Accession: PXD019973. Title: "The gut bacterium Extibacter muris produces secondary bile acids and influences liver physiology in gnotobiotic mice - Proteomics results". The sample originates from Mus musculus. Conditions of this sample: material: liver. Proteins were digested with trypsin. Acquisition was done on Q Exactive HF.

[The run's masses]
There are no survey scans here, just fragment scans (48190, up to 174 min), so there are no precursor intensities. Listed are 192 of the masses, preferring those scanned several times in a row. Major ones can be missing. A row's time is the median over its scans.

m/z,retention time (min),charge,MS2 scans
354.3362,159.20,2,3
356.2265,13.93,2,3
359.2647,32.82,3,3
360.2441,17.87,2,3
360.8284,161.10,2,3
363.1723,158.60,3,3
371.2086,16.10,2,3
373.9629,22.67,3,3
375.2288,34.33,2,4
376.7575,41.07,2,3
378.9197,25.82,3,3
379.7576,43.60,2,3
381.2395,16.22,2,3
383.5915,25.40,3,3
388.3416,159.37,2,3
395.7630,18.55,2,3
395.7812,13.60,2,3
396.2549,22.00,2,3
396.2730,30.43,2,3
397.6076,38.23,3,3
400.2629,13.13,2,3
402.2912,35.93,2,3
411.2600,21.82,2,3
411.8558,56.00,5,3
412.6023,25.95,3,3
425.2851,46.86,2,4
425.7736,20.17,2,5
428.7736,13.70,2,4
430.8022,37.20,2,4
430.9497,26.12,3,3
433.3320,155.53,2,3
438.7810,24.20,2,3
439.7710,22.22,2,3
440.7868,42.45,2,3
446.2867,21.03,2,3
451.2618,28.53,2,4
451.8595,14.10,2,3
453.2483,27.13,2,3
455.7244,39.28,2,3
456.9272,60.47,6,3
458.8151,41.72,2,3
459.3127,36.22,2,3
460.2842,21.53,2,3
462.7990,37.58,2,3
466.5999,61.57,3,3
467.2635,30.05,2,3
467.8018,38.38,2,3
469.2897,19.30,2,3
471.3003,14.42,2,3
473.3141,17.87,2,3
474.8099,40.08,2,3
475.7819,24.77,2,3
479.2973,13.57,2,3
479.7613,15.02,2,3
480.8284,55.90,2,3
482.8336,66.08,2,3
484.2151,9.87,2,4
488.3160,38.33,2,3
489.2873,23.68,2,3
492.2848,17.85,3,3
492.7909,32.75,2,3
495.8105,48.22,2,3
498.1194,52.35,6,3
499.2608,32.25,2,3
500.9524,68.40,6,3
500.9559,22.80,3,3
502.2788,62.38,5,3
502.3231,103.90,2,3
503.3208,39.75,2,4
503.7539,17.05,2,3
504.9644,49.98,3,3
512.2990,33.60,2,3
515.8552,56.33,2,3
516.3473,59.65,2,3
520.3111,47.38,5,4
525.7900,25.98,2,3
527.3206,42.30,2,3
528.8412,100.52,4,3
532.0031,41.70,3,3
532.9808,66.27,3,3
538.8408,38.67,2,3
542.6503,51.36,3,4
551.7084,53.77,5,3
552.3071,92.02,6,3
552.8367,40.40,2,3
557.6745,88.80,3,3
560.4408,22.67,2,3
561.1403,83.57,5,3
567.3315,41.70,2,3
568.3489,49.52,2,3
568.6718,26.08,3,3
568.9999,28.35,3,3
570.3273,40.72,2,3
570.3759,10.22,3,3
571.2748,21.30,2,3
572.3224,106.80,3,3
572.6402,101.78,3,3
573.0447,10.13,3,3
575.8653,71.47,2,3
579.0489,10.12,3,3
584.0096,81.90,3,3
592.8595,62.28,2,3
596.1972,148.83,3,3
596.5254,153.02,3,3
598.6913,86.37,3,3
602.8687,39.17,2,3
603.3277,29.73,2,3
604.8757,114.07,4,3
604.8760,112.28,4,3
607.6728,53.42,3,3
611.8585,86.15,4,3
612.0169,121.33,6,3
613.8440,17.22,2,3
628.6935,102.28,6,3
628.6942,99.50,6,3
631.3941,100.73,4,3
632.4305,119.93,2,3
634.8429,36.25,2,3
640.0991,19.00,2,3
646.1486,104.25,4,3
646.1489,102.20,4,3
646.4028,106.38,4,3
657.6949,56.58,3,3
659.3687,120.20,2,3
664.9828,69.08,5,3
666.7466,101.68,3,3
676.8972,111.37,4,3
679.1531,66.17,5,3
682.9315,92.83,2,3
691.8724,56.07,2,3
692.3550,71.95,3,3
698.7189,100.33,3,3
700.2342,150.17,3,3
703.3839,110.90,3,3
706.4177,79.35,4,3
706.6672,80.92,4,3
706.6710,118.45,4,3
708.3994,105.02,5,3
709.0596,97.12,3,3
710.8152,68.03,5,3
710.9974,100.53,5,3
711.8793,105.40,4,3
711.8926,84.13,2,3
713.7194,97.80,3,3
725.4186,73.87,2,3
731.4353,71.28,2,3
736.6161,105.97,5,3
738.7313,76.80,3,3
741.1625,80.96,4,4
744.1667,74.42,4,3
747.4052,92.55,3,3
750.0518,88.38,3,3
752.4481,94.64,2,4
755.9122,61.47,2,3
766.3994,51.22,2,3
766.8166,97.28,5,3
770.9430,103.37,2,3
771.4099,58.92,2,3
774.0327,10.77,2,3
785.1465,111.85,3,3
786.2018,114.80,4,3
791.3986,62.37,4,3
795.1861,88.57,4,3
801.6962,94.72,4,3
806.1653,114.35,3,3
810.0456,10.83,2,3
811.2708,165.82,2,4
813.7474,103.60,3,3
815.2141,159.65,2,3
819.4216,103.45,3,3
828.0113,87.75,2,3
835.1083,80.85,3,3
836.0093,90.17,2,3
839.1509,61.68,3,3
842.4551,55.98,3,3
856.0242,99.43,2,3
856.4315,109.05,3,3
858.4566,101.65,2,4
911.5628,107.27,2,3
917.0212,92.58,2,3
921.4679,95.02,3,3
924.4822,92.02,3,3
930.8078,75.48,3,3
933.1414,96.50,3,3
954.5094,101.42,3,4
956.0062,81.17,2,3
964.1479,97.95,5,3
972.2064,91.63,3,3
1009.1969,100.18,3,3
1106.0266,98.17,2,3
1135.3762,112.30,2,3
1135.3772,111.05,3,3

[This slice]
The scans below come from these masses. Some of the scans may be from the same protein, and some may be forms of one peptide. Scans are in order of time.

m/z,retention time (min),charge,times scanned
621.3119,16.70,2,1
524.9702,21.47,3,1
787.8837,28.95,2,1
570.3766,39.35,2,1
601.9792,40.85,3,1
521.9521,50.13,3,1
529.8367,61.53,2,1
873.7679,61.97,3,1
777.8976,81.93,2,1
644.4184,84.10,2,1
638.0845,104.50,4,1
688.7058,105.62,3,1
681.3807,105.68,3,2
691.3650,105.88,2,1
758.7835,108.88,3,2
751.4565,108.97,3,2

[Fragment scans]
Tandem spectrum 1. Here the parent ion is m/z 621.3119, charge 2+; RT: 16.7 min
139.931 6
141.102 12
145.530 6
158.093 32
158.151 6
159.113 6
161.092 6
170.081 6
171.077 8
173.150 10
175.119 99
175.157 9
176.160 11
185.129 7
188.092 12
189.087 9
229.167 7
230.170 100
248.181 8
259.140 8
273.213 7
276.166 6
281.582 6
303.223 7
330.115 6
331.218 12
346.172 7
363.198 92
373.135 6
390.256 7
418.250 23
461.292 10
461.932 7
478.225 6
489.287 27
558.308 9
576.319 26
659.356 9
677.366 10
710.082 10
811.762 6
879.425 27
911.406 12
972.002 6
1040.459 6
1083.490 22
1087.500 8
Fragment annotation: whole tag (230.17), y1 (175.12), y3 (363.20), y1-NH3 (158.09), b3 (489.29), b7 (879.43), b4 (576.32), b2 (418.25), y9 (911.41), b1 (331.22), a3 (461.29), b5 (677.37), int(ST) (189.09), b4-H2O (558.31), b5-H2O (659.36), y2-NH3 (259.14), int(ST-H2O) (171.08), y3-NH3 (346.17), a1 (303.22), a2 (390.26), y4 (478.23), int(ST-CO) (161.09), y2 (276.17)
Shortlist:
1) [TMT6plex]-TSASTSDSTR [99%]
Source protein: NEDD8-conjugating enzyme UBE2F (Ube2f, Q9CY34)

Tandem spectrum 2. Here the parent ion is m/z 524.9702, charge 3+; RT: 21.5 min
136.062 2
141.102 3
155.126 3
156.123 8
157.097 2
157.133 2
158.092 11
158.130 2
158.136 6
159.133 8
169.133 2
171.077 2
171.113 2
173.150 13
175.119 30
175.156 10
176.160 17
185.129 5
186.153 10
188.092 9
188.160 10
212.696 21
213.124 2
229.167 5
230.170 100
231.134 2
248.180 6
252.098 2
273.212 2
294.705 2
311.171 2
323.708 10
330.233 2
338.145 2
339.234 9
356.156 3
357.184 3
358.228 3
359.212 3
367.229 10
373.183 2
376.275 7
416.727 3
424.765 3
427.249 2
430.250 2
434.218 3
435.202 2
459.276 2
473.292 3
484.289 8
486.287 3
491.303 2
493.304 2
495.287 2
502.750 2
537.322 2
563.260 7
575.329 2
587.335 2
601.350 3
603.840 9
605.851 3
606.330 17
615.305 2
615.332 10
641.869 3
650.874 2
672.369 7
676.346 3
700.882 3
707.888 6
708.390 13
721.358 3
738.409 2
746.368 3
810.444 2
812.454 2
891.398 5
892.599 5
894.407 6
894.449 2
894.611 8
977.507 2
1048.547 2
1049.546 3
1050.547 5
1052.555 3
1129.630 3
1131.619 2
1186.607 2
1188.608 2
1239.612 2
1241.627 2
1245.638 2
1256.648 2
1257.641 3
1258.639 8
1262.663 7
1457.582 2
Fragment annotation: whole tag (230.17), y3 (606.33), b1 (367.23), a1 (339.23), y7++ (603.84), b5++ (484.29), y4 (721.36), y6++ (575.33), b3 (495.29)
Shortlist:
1) [TMT6plex]-HGAK[TMT6plex]DK[TMT6plex]DD [90%]
Source protein: Myosin regulatory light chain 12B (Myl12b, Q3THE2) (or a close relative)

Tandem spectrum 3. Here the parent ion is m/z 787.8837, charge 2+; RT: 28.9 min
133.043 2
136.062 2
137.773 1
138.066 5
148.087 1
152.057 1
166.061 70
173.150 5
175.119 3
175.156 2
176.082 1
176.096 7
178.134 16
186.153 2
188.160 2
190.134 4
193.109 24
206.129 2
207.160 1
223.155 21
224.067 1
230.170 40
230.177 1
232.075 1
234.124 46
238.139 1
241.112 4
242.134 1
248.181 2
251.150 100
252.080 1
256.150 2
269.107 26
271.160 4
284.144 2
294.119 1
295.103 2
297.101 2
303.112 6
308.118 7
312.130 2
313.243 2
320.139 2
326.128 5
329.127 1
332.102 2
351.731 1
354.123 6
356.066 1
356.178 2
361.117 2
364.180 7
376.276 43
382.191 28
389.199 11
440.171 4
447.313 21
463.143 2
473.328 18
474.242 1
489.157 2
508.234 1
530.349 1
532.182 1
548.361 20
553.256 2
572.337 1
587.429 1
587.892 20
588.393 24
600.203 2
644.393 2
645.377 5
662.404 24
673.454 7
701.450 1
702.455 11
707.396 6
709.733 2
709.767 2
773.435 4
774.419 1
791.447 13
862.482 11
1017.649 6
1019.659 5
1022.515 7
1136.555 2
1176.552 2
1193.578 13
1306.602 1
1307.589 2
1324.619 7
Fragment annotation: b2 (251.15), y1 (376.28), whole tag (230.17), b3 (382.19), int(HM) (269.11), y4 (662.40), a2 (223.16), y2 (447.31), y3 (548.36), y9 (1193.58), y5 (791.45), y6 (862.48), b3-H2O (364.18), y7 (1022.52), y10 (1324.62), int(MGN) (303.11), y4-NH3 (645.38), int(HMG) (326.13), int(HMGN) (440.17), int(HM-CO) (241.11), y5-H2O (773.44), b5 (553.26), int(GNC[Carbamidomethyl]) (332.10), int(MGNC[Carbamidomethyl]) (463.14), y8 (1136.56), y9-NH3 (1176.55), y10-NH3 (1307.59), int(C[Carbamidomethyl]AE) (361.12), imm C(cam) (133.04), y4-H2O (644.39), int(C[Carbamidomethyl]A) (232.08), y3-H2O (530.35), y10-H2O (1306.60), y5-NH3 (774.42)
Shortlist:
1) IHMGNC[Carbamidomethyl]AENTAK[TMT6plex] [99%]
Source protein: Acetyl-CoA acetyltransferase, mitochondrial (Acat1, Q8QZT1)

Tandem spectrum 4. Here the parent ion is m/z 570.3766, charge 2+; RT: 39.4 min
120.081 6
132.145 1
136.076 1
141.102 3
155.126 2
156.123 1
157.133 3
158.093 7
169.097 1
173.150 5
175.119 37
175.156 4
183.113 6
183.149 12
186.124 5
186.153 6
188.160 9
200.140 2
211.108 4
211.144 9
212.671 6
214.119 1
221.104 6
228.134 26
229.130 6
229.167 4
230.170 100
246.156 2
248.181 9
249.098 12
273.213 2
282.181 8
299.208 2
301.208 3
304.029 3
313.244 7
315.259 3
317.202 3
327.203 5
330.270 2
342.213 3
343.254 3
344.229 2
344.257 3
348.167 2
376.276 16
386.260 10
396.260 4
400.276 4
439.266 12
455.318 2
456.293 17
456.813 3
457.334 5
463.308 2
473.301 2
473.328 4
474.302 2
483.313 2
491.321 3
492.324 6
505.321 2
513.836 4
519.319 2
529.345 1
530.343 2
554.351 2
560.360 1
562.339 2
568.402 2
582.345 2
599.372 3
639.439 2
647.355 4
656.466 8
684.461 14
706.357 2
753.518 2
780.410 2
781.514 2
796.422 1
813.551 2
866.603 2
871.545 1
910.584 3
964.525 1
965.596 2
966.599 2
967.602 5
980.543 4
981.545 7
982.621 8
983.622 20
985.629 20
Fragment annotation: whole tag (230.17), y1 (175.12), b2 (228.13), y4 (456.29), b4 (684.46), y4-NH3 (439.27), int(PLA) (282.18), a4 (656.47), y1-NH3 (158.09), y2-NH3 (229.13), b3 (327.20), b2-NH3 (211.11), y7++ (513.84), y3-NH3 (342.21), y6++ (456.81), a3 (299.21), a5 (753.52), y5 (813.55), int(K[TMT6plex]PL) (568.40), b5 (781.51), y2 (246.16), a2 (200.14), int(K[TMT6plex]PLA) (639.44), y7-NH3++ (505.32)
Shortlist:
1) LNVK[TMT6plex]PLAR [99%]
Source protein: Acetyl-CoA acetyltransferase, mitochondrial (Acat1, Q8QZT1)

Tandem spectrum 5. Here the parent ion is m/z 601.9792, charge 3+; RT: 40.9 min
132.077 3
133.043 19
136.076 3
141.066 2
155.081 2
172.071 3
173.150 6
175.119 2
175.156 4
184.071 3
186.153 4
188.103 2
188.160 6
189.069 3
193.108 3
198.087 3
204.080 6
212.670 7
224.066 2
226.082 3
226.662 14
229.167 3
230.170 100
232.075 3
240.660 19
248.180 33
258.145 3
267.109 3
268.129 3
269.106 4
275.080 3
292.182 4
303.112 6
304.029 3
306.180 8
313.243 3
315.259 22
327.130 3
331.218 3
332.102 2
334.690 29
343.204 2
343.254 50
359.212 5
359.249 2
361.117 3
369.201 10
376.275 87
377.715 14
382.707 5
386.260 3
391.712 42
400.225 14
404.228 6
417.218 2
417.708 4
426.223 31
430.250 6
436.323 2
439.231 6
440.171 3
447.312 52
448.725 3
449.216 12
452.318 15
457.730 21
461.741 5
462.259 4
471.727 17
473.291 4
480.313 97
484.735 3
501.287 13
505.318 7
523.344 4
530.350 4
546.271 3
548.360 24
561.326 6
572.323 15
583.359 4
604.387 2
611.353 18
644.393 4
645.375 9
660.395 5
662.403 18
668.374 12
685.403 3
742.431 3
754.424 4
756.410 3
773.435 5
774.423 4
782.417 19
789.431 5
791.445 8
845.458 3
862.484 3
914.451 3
Relative to scan 3, this peptide measures about 229.16 Da heavier. The peaks in common include scan 3's y1, y2, y3, y4, y5 and y6. Shifted by that mass: scan 3's b2 to 480.31, b3 to 611.35, b5 to 782.42.
Fragment annotation: whole tag (230.17), b2 (480.31), y1 (376.28), y2 (447.31), b1 (343.25), b5++ (391.71), b4++ (334.69), y3 (548.36), a1 (315.26), b5 (782.42), b2++ (240.66), imm C(cam) (133.04), y4 (662.40), b3 (611.35), b6++ (471.73), a2 (452.32), b4 (668.37), y4-NH3 (645.38), y5 (791.45), b3++ (306.18), int(C[Carbamidomethyl]A-CO) (204.08), int(MGN) (303.11), y5-H2O (773.44), b5-H2O++ (382.71), int(HM) (269.11), y3-H2O (530.35), y5-NH3 (774.42), a5 (754.42), y4-H2O (644.39), a3 (583.36), int(C[Carbamidomethyl]A) (232.08), int(MG) (189.07), int(HMGN) (440.17), int(GN) (172.07), int(NC[Carbamidomethyl]) (275.08), y6 (862.48), y6-NH3 (845.46), int(C[Carbamidomethyl]AE) (361.12), y1-NH3 (359.25), int(GNC[Carbamidomethyl]) (332.10)
Shortlist:
1) [TMT6plex]-IHMGNC[Carbamidomethyl]AENTAK[TMT6plex] [99%]
Source protein: Acetyl-CoA acetyltransferase, mitochondrial (Acat1, Q8QZT1)

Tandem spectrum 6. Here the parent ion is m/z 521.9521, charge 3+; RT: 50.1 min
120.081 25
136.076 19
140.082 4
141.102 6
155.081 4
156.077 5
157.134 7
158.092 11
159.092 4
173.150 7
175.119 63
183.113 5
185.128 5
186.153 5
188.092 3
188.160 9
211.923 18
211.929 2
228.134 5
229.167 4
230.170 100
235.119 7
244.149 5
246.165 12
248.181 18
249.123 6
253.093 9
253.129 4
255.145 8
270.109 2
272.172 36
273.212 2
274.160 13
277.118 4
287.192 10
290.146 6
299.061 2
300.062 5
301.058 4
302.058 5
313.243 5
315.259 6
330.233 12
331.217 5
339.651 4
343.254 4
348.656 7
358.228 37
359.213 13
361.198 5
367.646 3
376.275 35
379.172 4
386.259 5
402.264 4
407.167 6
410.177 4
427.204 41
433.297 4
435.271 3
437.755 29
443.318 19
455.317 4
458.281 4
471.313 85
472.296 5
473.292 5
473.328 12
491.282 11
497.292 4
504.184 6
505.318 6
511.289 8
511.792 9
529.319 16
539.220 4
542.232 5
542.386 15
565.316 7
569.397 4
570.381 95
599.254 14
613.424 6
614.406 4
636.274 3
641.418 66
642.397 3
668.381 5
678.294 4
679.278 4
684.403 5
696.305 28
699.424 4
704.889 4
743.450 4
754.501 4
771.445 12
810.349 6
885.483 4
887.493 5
Fragment annotation: whole tag (230.17), b4 (570.38), b3 (471.31), b5 (641.42), y1 (175.12), y3 (427.20), b2 (358.23), y6 (696.31), a3 (443.32), a4 (542.39), y5 (599.25), a2 (330.23), y1-NH3 (158.09), b1 (287.19), int(DH) (253.09), y6++ (348.66), int(AL-CO) (157.13), a5 (613.42), int(PGDH) (407.17), y2 (290.15), y7 (810.35), int(IN) (228.13), y4 (542.23), int(AL) (185.13), b6 (754.50), y6-H2O (678.29), y3-NH3 (410.18), int(PG) (155.08), y6-NH3 (679.28), y6-H2O++ (339.65), int(PGD) (270.11)
Shortlist:
1) [TMT6plex]-GALVAINPGDHDR [99%]
Source protein: Thiopurine S-methyltransferase (Tpmt, O55060)

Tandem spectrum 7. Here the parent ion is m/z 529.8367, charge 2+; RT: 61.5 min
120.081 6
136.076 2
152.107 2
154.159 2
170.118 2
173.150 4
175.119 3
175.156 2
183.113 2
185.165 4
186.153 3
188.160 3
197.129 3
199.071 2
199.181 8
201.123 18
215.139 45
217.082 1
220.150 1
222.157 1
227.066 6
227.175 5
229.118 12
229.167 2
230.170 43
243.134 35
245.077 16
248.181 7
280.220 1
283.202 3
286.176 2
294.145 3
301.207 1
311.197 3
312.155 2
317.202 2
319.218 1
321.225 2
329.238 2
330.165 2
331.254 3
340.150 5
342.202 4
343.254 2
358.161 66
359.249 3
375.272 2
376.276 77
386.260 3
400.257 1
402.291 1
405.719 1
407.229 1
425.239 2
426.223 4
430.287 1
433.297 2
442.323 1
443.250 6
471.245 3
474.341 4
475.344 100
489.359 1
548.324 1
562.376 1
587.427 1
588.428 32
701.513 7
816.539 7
Fragment annotation: y2 (475.34), y1 (376.28), b3 (358.16), a2 (215.14), whole tag (230.17), b2 (243.13), y3 (588.43), int(DL-CO) (201.12), int(ED) (245.08), int(DL) (229.12), int(LI-CO) (199.18), y5 (816.54), y4 (701.51), int(ED-H2O) (227.07), a4 (443.25), b3-H2O (340.15), int(LI) (227.18), int(DLI) (342.20), y1-NH3 (359.25), b4 (471.25), a3 (330.17), y5-NH3++ (400.26), int(ED-CO) (217.08)
Shortlist:
1) LEDLIVK[TMT6plex] [95%]
Source protein: Acetyl-CoA acetyltransferase, mitochondrial (Acat1, Q8QZT1)

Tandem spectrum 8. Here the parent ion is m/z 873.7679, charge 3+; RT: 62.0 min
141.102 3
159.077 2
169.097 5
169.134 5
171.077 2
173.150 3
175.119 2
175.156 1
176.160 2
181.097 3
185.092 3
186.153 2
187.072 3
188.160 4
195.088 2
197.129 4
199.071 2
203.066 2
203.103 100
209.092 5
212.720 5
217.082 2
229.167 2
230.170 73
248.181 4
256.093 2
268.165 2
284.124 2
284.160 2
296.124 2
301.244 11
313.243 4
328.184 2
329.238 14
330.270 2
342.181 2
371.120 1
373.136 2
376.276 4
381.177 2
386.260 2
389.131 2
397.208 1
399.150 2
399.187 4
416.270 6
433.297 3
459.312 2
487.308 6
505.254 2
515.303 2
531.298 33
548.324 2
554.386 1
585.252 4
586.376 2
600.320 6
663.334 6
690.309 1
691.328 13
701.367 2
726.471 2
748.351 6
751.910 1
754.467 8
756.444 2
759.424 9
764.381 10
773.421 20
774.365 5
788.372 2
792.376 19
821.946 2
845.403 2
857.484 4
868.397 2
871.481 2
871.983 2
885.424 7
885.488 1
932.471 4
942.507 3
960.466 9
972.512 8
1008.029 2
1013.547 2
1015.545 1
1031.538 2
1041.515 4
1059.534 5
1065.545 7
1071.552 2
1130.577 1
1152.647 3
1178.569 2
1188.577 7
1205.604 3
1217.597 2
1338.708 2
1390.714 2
Fragment annotation: y2 (203.10), whole tag (230.17), b3 (531.30), b10++ (773.42), b5 (792.38), b1 (329.24), b4 (691.33), a1 (301.24), a5 (764.38), b7 (960.47), int(PAVEK[TMT6plex]) (754.47), b14++ (972.51), b9 (1188.58), b16++ (1065.55), int(EK[TMT6plex]) (487.31), b2 (416.27), a4 (663.33), int(PV-CO) (169.13), b5-H2O (774.37), int(PA) (169.10), b8 (1059.53), int(PVSD) (399.19), int(PVSDAD) (585.25), b8-H2O (1041.52), a7 (932.47), int(PV) (197.13), int(PA-CO) (141.10), y2-H2O (185.09), int(DA) (187.07), b12++ iso1 (871.98), int(SE-H2O) (199.07), int(EK[TMT6plex]-CO) (459.31), int(SDAD) (389.13), int(PVS) (284.16), int(SE) (217.08), int(PAV) (268.17), int(VEK[TMT6plex]) (586.38), int(AS) (159.08), b12++ (871.48), a8 (1031.54), b15++ (1008.03), b11++ (821.95), int(SD) (203.07), int(DADA) (373.14), int(K[TMT6plex]PV) (554.39), int(PAVE) (397.21)
Shortlist:
1) [TMT6plex]-VSDC[Carbamidomethyl]TPAVEK[TMT6plex]PVSDADASEPS [99%]
Source protein: Golgi reassembly-stacking protein 2 (Gorasp2, Q99JX3)

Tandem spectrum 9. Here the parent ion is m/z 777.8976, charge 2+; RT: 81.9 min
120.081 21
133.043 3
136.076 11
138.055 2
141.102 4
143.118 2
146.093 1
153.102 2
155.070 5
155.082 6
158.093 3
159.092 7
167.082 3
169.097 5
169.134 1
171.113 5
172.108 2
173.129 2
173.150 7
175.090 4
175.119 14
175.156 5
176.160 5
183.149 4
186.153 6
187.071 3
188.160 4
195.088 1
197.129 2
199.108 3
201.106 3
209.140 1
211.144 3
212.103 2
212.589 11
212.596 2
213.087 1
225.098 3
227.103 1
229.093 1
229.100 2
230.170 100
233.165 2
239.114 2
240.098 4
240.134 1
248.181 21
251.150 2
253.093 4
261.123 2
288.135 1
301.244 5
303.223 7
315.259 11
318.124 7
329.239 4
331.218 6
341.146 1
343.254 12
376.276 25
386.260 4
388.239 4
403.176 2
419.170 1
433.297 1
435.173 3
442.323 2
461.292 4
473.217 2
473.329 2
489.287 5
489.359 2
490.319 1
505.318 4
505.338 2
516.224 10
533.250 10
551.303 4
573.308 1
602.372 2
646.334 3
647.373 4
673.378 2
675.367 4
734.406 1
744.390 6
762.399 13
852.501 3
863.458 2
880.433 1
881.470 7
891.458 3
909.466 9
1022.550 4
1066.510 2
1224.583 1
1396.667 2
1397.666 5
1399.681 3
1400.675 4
Fragment annotation: whole tag (230.17), imm F (120.08), y1 (175.12), b5 (762.40), y4-NH3 (516.22), y4 (533.25), b6 (909.47), y2-NH3 (318.12), a6 (881.47), imm W (159.09), a1 (303.22), b1 (331.22), b5-H2O (744.39), b3 (489.29), b2 (388.24), b7 (1022.55), b4 (675.37), a3 (461.29), a4 (647.37), y1-NH3 (158.09), imm C(cam) (133.04), y5 (646.33), b6-H2O (891.46), y8 (1066.51), y3-NH3 (419.17), a5 (734.41), y10 (1224.58), y7 (880.43)
Shortlist:
1) [TMT6plex]-TGTWSFLPTC[Carbamidomethyl]R [99%]
Source protein: Beta-2-glycoprotein 1 (Apoh, Q01339)

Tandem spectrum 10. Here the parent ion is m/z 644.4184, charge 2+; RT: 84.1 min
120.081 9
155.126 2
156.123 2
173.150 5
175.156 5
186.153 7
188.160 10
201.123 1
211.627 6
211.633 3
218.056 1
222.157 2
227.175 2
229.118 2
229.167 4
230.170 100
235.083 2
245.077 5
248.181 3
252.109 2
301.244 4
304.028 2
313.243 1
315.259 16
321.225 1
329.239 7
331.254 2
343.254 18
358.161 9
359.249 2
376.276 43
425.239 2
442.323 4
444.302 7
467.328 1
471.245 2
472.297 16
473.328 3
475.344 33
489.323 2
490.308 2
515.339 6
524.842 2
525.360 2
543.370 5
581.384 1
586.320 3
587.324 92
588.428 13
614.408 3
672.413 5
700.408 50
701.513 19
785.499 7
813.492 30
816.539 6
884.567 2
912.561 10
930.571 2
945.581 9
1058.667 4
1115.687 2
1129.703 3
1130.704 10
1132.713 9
Against scan 7, this peptide measures about 229.16 Da heavier. The peaks in common include scan 7's y1, y2, y3, y4 and y5. Moved by the same mass: that scan's b2 to 472.30, b3 to 587.32, b4 to 700.41.
Fragment annotation: whole tag (230.17), b3 (587.32), b4 (700.41), y1 (376.28), y2 (475.34), b5 (813.49), y4 (701.51), b1 (343.25), b2 (472.30), a1 (315.26), y3 (588.43), b6 (912.56), y6 (945.58), int(EDL) (358.16), a2 (444.30), a5 (785.50), y5 (816.54), a4 (672.41), int(ED) (245.08), int(DL) (229.12), a6 (884.57), y1-NH3 (359.25), int(LI) (227.18), int(EDLI) (471.25), int(DL-CO) (201.12)
Shortlist:
1) [TMT6plex]-LEDLIVK[TMT6plex] [99%]
Source protein: Acetyl-CoA acetyltransferase, mitochondrial (Acat1, Q8QZT1)

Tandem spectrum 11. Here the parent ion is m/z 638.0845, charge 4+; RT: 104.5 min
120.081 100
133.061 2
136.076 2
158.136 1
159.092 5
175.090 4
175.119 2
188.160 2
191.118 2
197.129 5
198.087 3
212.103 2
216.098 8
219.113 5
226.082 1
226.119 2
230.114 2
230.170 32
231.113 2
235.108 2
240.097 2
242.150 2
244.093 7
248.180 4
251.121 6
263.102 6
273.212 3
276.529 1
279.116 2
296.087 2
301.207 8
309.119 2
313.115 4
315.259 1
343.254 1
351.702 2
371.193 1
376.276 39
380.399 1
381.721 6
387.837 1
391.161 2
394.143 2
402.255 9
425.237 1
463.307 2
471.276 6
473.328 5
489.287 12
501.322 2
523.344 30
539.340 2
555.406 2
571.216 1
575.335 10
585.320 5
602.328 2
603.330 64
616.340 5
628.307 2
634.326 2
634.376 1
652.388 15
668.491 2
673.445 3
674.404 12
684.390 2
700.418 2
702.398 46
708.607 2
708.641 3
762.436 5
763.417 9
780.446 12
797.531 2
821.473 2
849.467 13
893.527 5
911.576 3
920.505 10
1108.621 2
Fragment annotation: imm F (120.08), b4 (603.33), b5 (702.40), y1 (376.28), whole tag (230.17), y2 (523.34), y3 (652.39), b6 (849.47), b3 (489.29), y4 (780.45), a5 (674.40), a4 (575.34), b7 (920.51), b2 (402.26), y4-NH3 (763.42), b1 (301.21), int(QS) (216.10), int(DQ) (244.09), b3-H2O (471.28), int(FD) (263.10), int(MF-CO) (251.12), y4-H2O++ (381.72), y5 (893.53), y4-H2O (762.44), b4-H2O (585.32), int(FA) (219.11), a1 (273.21), int(QS-H2O) (198.09), y7 (1108.62), a6 (821.47), int(FDQ) (391.16), b5-H2O (684.39), int(QI) (242.15), int(MF) (279.12), int(FA-CO) (191.12), int(MFD) (394.14), int(FD-CO) (235.11), int(IQE) (371.19), y3-H2O (634.38)
Shortlist:
1) [TMT6plex]-ATSNVFAMFDQSQIQEFK[TMT6plex] [99%]
Source protein: Myosin regulatory light chain 12B (Myl12b, Q3THE2) (or a close relative)

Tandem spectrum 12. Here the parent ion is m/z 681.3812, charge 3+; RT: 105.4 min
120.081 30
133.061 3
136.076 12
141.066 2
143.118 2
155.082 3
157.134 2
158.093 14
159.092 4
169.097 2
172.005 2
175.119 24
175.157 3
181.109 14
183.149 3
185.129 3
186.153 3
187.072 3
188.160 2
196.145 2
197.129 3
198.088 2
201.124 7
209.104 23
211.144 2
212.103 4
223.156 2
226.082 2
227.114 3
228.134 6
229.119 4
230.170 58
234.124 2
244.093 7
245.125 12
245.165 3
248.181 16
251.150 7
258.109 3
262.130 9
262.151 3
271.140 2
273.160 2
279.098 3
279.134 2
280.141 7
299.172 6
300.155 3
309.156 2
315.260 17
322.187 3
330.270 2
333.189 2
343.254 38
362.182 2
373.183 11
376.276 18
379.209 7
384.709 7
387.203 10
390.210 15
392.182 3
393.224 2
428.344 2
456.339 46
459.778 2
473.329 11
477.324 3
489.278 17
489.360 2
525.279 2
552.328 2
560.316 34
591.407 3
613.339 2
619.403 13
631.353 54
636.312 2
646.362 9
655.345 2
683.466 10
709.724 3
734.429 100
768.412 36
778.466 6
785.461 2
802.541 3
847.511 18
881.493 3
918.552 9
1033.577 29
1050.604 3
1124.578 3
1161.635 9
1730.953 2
Fragment annotation: b4 (734.43), whole tag (230.17), y7 (631.35), b2 (456.34), b1 (343.25), y8 (768.41), y6 (560.32), b7 (1033.58), y1 (175.12), int(HA) (209.10), b5 (847.51), a1 (315.26), y5 (489.28), y4 (390.21), y1-NH3 (158.09), int(HA-CO) (181.11), b3 (619.40), imm Y (136.08), y2-NH3 (245.13), y4-NH3 (373.18), b8 (1161.64), b6 (918.55), int(QLH) (379.21), int(HAA) (280.14), int(LH) (251.15), y8++ (384.71), int(DL-CO) (201.12), int(DQ) (244.09), int(AAVG) (299.17), int(AVG) (228.13), int(DL) (229.12), y9 (881.49), int(YD) (279.10), int(AD) (187.07), int(DLA) (300.16), a3 (591.41), int(LA) (185.13), y2 (262.15), y11 (1124.58), int(LYD) (392.18), int(LHA) (322.19), int(LH-CO) (223.16), a2 (428.34), int(LA-CO) (157.13), y7-H2O (613.34), int(LHAA) (393.22), y3 (333.19)
Shortlist:
1) [TMT6plex]-LLYDLADQLHAAVGASR [99%]
Source protein: Electron transfer flavoprotein subunit alpha, mitochondrial (Etfa, Q99LC5)

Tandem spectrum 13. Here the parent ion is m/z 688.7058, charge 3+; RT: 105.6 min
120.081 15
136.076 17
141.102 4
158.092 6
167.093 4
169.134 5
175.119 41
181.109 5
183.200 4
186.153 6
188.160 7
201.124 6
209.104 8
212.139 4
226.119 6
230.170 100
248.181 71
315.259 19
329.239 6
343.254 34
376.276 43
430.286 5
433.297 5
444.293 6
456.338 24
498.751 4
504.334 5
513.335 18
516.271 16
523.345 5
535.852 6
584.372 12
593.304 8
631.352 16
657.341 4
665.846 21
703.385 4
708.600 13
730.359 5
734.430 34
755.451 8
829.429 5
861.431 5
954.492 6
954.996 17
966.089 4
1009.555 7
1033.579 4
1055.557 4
Fragment annotation: whole tag (230.17), y1 (175.12), b1 (343.25), b4 (734.43), b2 (456.34), y13++ (665.85), a1 (315.26), imm Y (136.08), y7 (631.35), y10 (1009.56), y1-NH3 (158.09), y16++ (861.43), b7 (1055.56)
Shortlist:
1) [TMT6plex]-LLYDLADQLHAAVGASR plus a sodium ion in place of a proton (+21.982 Da), site not determined [40%]
Source protein: Electron transfer flavoprotein subunit alpha, mitochondrial (Etfa, Q99LC5), if the peptide is right

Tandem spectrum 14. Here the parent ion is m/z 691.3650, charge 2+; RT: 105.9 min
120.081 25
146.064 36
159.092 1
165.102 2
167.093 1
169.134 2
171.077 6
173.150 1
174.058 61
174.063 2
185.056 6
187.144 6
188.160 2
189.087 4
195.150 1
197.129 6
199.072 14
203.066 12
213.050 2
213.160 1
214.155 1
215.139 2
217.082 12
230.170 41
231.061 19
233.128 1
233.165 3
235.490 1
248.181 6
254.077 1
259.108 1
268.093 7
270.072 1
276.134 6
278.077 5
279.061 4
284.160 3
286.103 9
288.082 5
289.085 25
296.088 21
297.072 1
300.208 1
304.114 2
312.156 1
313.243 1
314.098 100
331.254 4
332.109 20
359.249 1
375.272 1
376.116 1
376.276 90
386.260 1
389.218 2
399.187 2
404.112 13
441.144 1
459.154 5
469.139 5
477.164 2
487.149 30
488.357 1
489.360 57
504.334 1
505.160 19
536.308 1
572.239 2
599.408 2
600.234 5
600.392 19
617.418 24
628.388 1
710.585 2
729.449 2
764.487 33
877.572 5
Fragment annotation: int(DDT-H2O) (314.10), y1 (376.28), b1 (174.06), y2 (489.36), whole tag (230.17), a1 (146.06), y4 (764.49), b4-H2O (487.15), imm F (120.08), b2 (289.09), y3 (617.42), int(DDT) (332.11), int(DD) (231.06), b4 (505.16), y3-NH3 (600.39), int(DT-H2O) (199.07), b3 (404.11), int(DT) (217.08), int(DD-CO) (203.07), int(FQ) (276.13), int(TL-H2O) (197.13), int(TL-CO) (187.14), b5-H2O (600.23), y5 (877.57), int(DT-CO) (189.09), y3-H2O (599.41), int(TL) (215.14), a4 (477.16), int(LFQ) (389.22), y1-NH3 (359.25), a3 (376.12)
Shortlist:
1) [Acetyl]-MDDTLFQLK[TMT6plex] [99%]
Source protein: Charged multivesicular body protein 1a (Chmp1a, Q921W0)

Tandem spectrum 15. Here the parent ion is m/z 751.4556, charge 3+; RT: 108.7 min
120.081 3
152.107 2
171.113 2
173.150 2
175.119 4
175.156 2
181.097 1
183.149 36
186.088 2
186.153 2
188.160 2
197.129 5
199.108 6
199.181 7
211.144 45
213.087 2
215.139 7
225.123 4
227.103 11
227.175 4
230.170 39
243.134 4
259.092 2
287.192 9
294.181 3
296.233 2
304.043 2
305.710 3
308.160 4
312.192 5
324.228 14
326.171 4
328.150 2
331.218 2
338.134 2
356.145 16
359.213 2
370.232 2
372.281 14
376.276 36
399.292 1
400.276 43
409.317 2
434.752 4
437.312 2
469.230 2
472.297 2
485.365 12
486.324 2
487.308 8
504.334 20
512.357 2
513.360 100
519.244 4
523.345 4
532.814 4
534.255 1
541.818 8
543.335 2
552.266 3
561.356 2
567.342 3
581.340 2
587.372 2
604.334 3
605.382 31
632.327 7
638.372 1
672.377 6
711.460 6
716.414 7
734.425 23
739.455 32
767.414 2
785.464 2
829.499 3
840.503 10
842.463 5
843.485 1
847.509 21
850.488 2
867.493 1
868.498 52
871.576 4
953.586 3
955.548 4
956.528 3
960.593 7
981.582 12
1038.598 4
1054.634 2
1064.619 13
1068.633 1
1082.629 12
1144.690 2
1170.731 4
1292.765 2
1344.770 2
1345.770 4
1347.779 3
Fragment annotation: b3 (513.36), b6 (868.50), int(LP) (211.14), b2 (400.28), whole tag (230.17), y1 (376.28), int(LP-CO) (183.15), b5 (739.46), y3 (605.38), y4 (734.43), y5 (847.51), y2 (504.33), int(PEE) (356.15), int(LLP) (324.23), a2 (372.28), b8-H2O (1064.62), b7 (981.58), a3 (485.37), b8 (1082.63), int(PE) (227.10), a6 (840.50), b1 (287.19), y2-NH3 (487.31), y4-H2O (716.41), int(LT) (215.14), int(LL-CO) (199.18), y6 (960.59), a5 (711.46), int(TP) (199.11), int(LTP) (312.19), int(LT-H2O) (197.13), int(EL) (243.13), int(LL) (227.18), y8 (1170.73), int(EL-H2O) (225.12), int(LTP-H2O) (294.18), a7 (953.59), y5-H2O (829.50), int(PLIL) (437.31), y2-H2O (486.32), b6-H2O (850.49), int(PEE-H2O) (338.13), a8 (1054.63), int(EE) (259.09), int(LPEE) (469.23), b10 (1292.77), int(TP-CO) (171.11), y3-H2O (587.37), int(TP-H2O) (181.10)
Shortlist:
1) [TMT6plex]-GLLPEELTPLILETQK[TMT6plex] [99%]
Source protein: Electron transfer flavoprotein subunit alpha, mitochondrial (Etfa, Q99LC5)
Apparently also in the isolation window: [TMT6plex]-LEAELGNMQGLVEDFK[TMT6plex], 3+, precursor 751.07. Ions: b2 (472.30), y2 (523.35), b3 (543.34), y3 (638.37), b4 (672.38), y4 (767.41), b5 (785.46), b7 (956.53)

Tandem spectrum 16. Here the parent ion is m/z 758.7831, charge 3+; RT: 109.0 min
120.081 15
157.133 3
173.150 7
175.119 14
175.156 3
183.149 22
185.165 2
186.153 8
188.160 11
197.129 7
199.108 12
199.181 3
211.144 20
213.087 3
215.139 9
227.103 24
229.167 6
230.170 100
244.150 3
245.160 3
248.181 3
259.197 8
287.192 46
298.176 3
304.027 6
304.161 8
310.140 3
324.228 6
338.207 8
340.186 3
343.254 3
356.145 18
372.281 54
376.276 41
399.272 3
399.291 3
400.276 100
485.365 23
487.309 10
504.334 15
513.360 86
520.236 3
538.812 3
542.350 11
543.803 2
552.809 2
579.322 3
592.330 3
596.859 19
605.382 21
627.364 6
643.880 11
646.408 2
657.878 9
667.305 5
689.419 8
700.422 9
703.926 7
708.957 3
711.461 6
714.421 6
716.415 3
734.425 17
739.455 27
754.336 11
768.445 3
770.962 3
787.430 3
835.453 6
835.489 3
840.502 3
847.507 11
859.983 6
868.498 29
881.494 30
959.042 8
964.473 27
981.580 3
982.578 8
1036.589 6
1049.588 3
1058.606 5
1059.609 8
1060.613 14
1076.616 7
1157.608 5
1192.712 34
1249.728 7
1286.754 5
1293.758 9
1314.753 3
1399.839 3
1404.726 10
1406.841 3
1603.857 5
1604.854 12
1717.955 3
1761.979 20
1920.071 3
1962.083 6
Fragment annotation: no ion series assigned
Shortlist: unidentified

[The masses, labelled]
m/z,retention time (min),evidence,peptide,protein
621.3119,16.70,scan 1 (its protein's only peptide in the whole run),[TMT6plex]-TSASTSDSTR,Ube2f (rests on one peptide)
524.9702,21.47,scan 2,[TMT6plex]-HGAK[TMT6plex]DK[TMT6plex]DD,Myl12b (or a close relative)
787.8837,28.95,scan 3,IHMGNC[Carbamidomethyl]AENTAK[TMT6plex],Acat1
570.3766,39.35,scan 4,LNVK[TMT6plex]PLAR,Acat1
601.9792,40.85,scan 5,[TMT6plex]-IHMGNC[Carbamidomethyl]AENTAK[TMT6plex],Acat1
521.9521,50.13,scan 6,[TMT6plex]-GALVAINPGDHDR,Tpmt
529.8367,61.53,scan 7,LEDLIVK[TMT6plex],Acat1
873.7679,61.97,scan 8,[TMT6plex]-VSDC[Carbamidomethyl]TPAVEK[TMT6plex]PVSDADASEPS,Gorasp2
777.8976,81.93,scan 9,[TMT6plex]-TGTWSFLPTC[Carbamidomethyl]R,Apoh
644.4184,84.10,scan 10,[TMT6plex]-LEDLIVK[TMT6plex],Acat1
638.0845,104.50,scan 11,[TMT6plex]-ATSNVFAMFDQSQIQEFK[TMT6plex],Myl12b (or a close relative)
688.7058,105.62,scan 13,"[TMT6plex]-LLYDLADQLHAAVGASR, carrying a sodium ion in place of a proton (+21.982 Da) at an undetermined site (only a guess)","Etfa, if the peptide is right"
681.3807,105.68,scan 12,[TMT6plex]-LLYDLADQLHAAVGASR,Etfa
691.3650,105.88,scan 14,[Acetyl]-MDDTLFQLK[TMT6plex],Chmp1a
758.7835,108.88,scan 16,unassigned,-
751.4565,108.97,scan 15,[TMT6plex]-GLLPEELTPLILETQK[TMT6plex],Etfa

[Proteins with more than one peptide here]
- Scans 2 and 11: 2 peptides of Myosin regulatory light chain 12B (Myl12b, Q3THE2). These scans cover residues 18-35 and 165-172 of its 172 residues. Each could also come from a close relative.
- Scans 3, 4, 5, 7 and 10: 3 peptides of Acetyl-CoA acetyltransferase, mitochondrial (Acat1, Q8QZT1). These scans cover residues 172-178, 188-199 and 301-308 of its 424 residues.
- Scans 12 and 15: 2 peptides of Electron transfer flavoprotein subunit alpha, mitochondrial (Etfa, Q99LC5). These scans cover residues 86-101 and 233-249 of its 333 residues. Scan 13 may belong here too.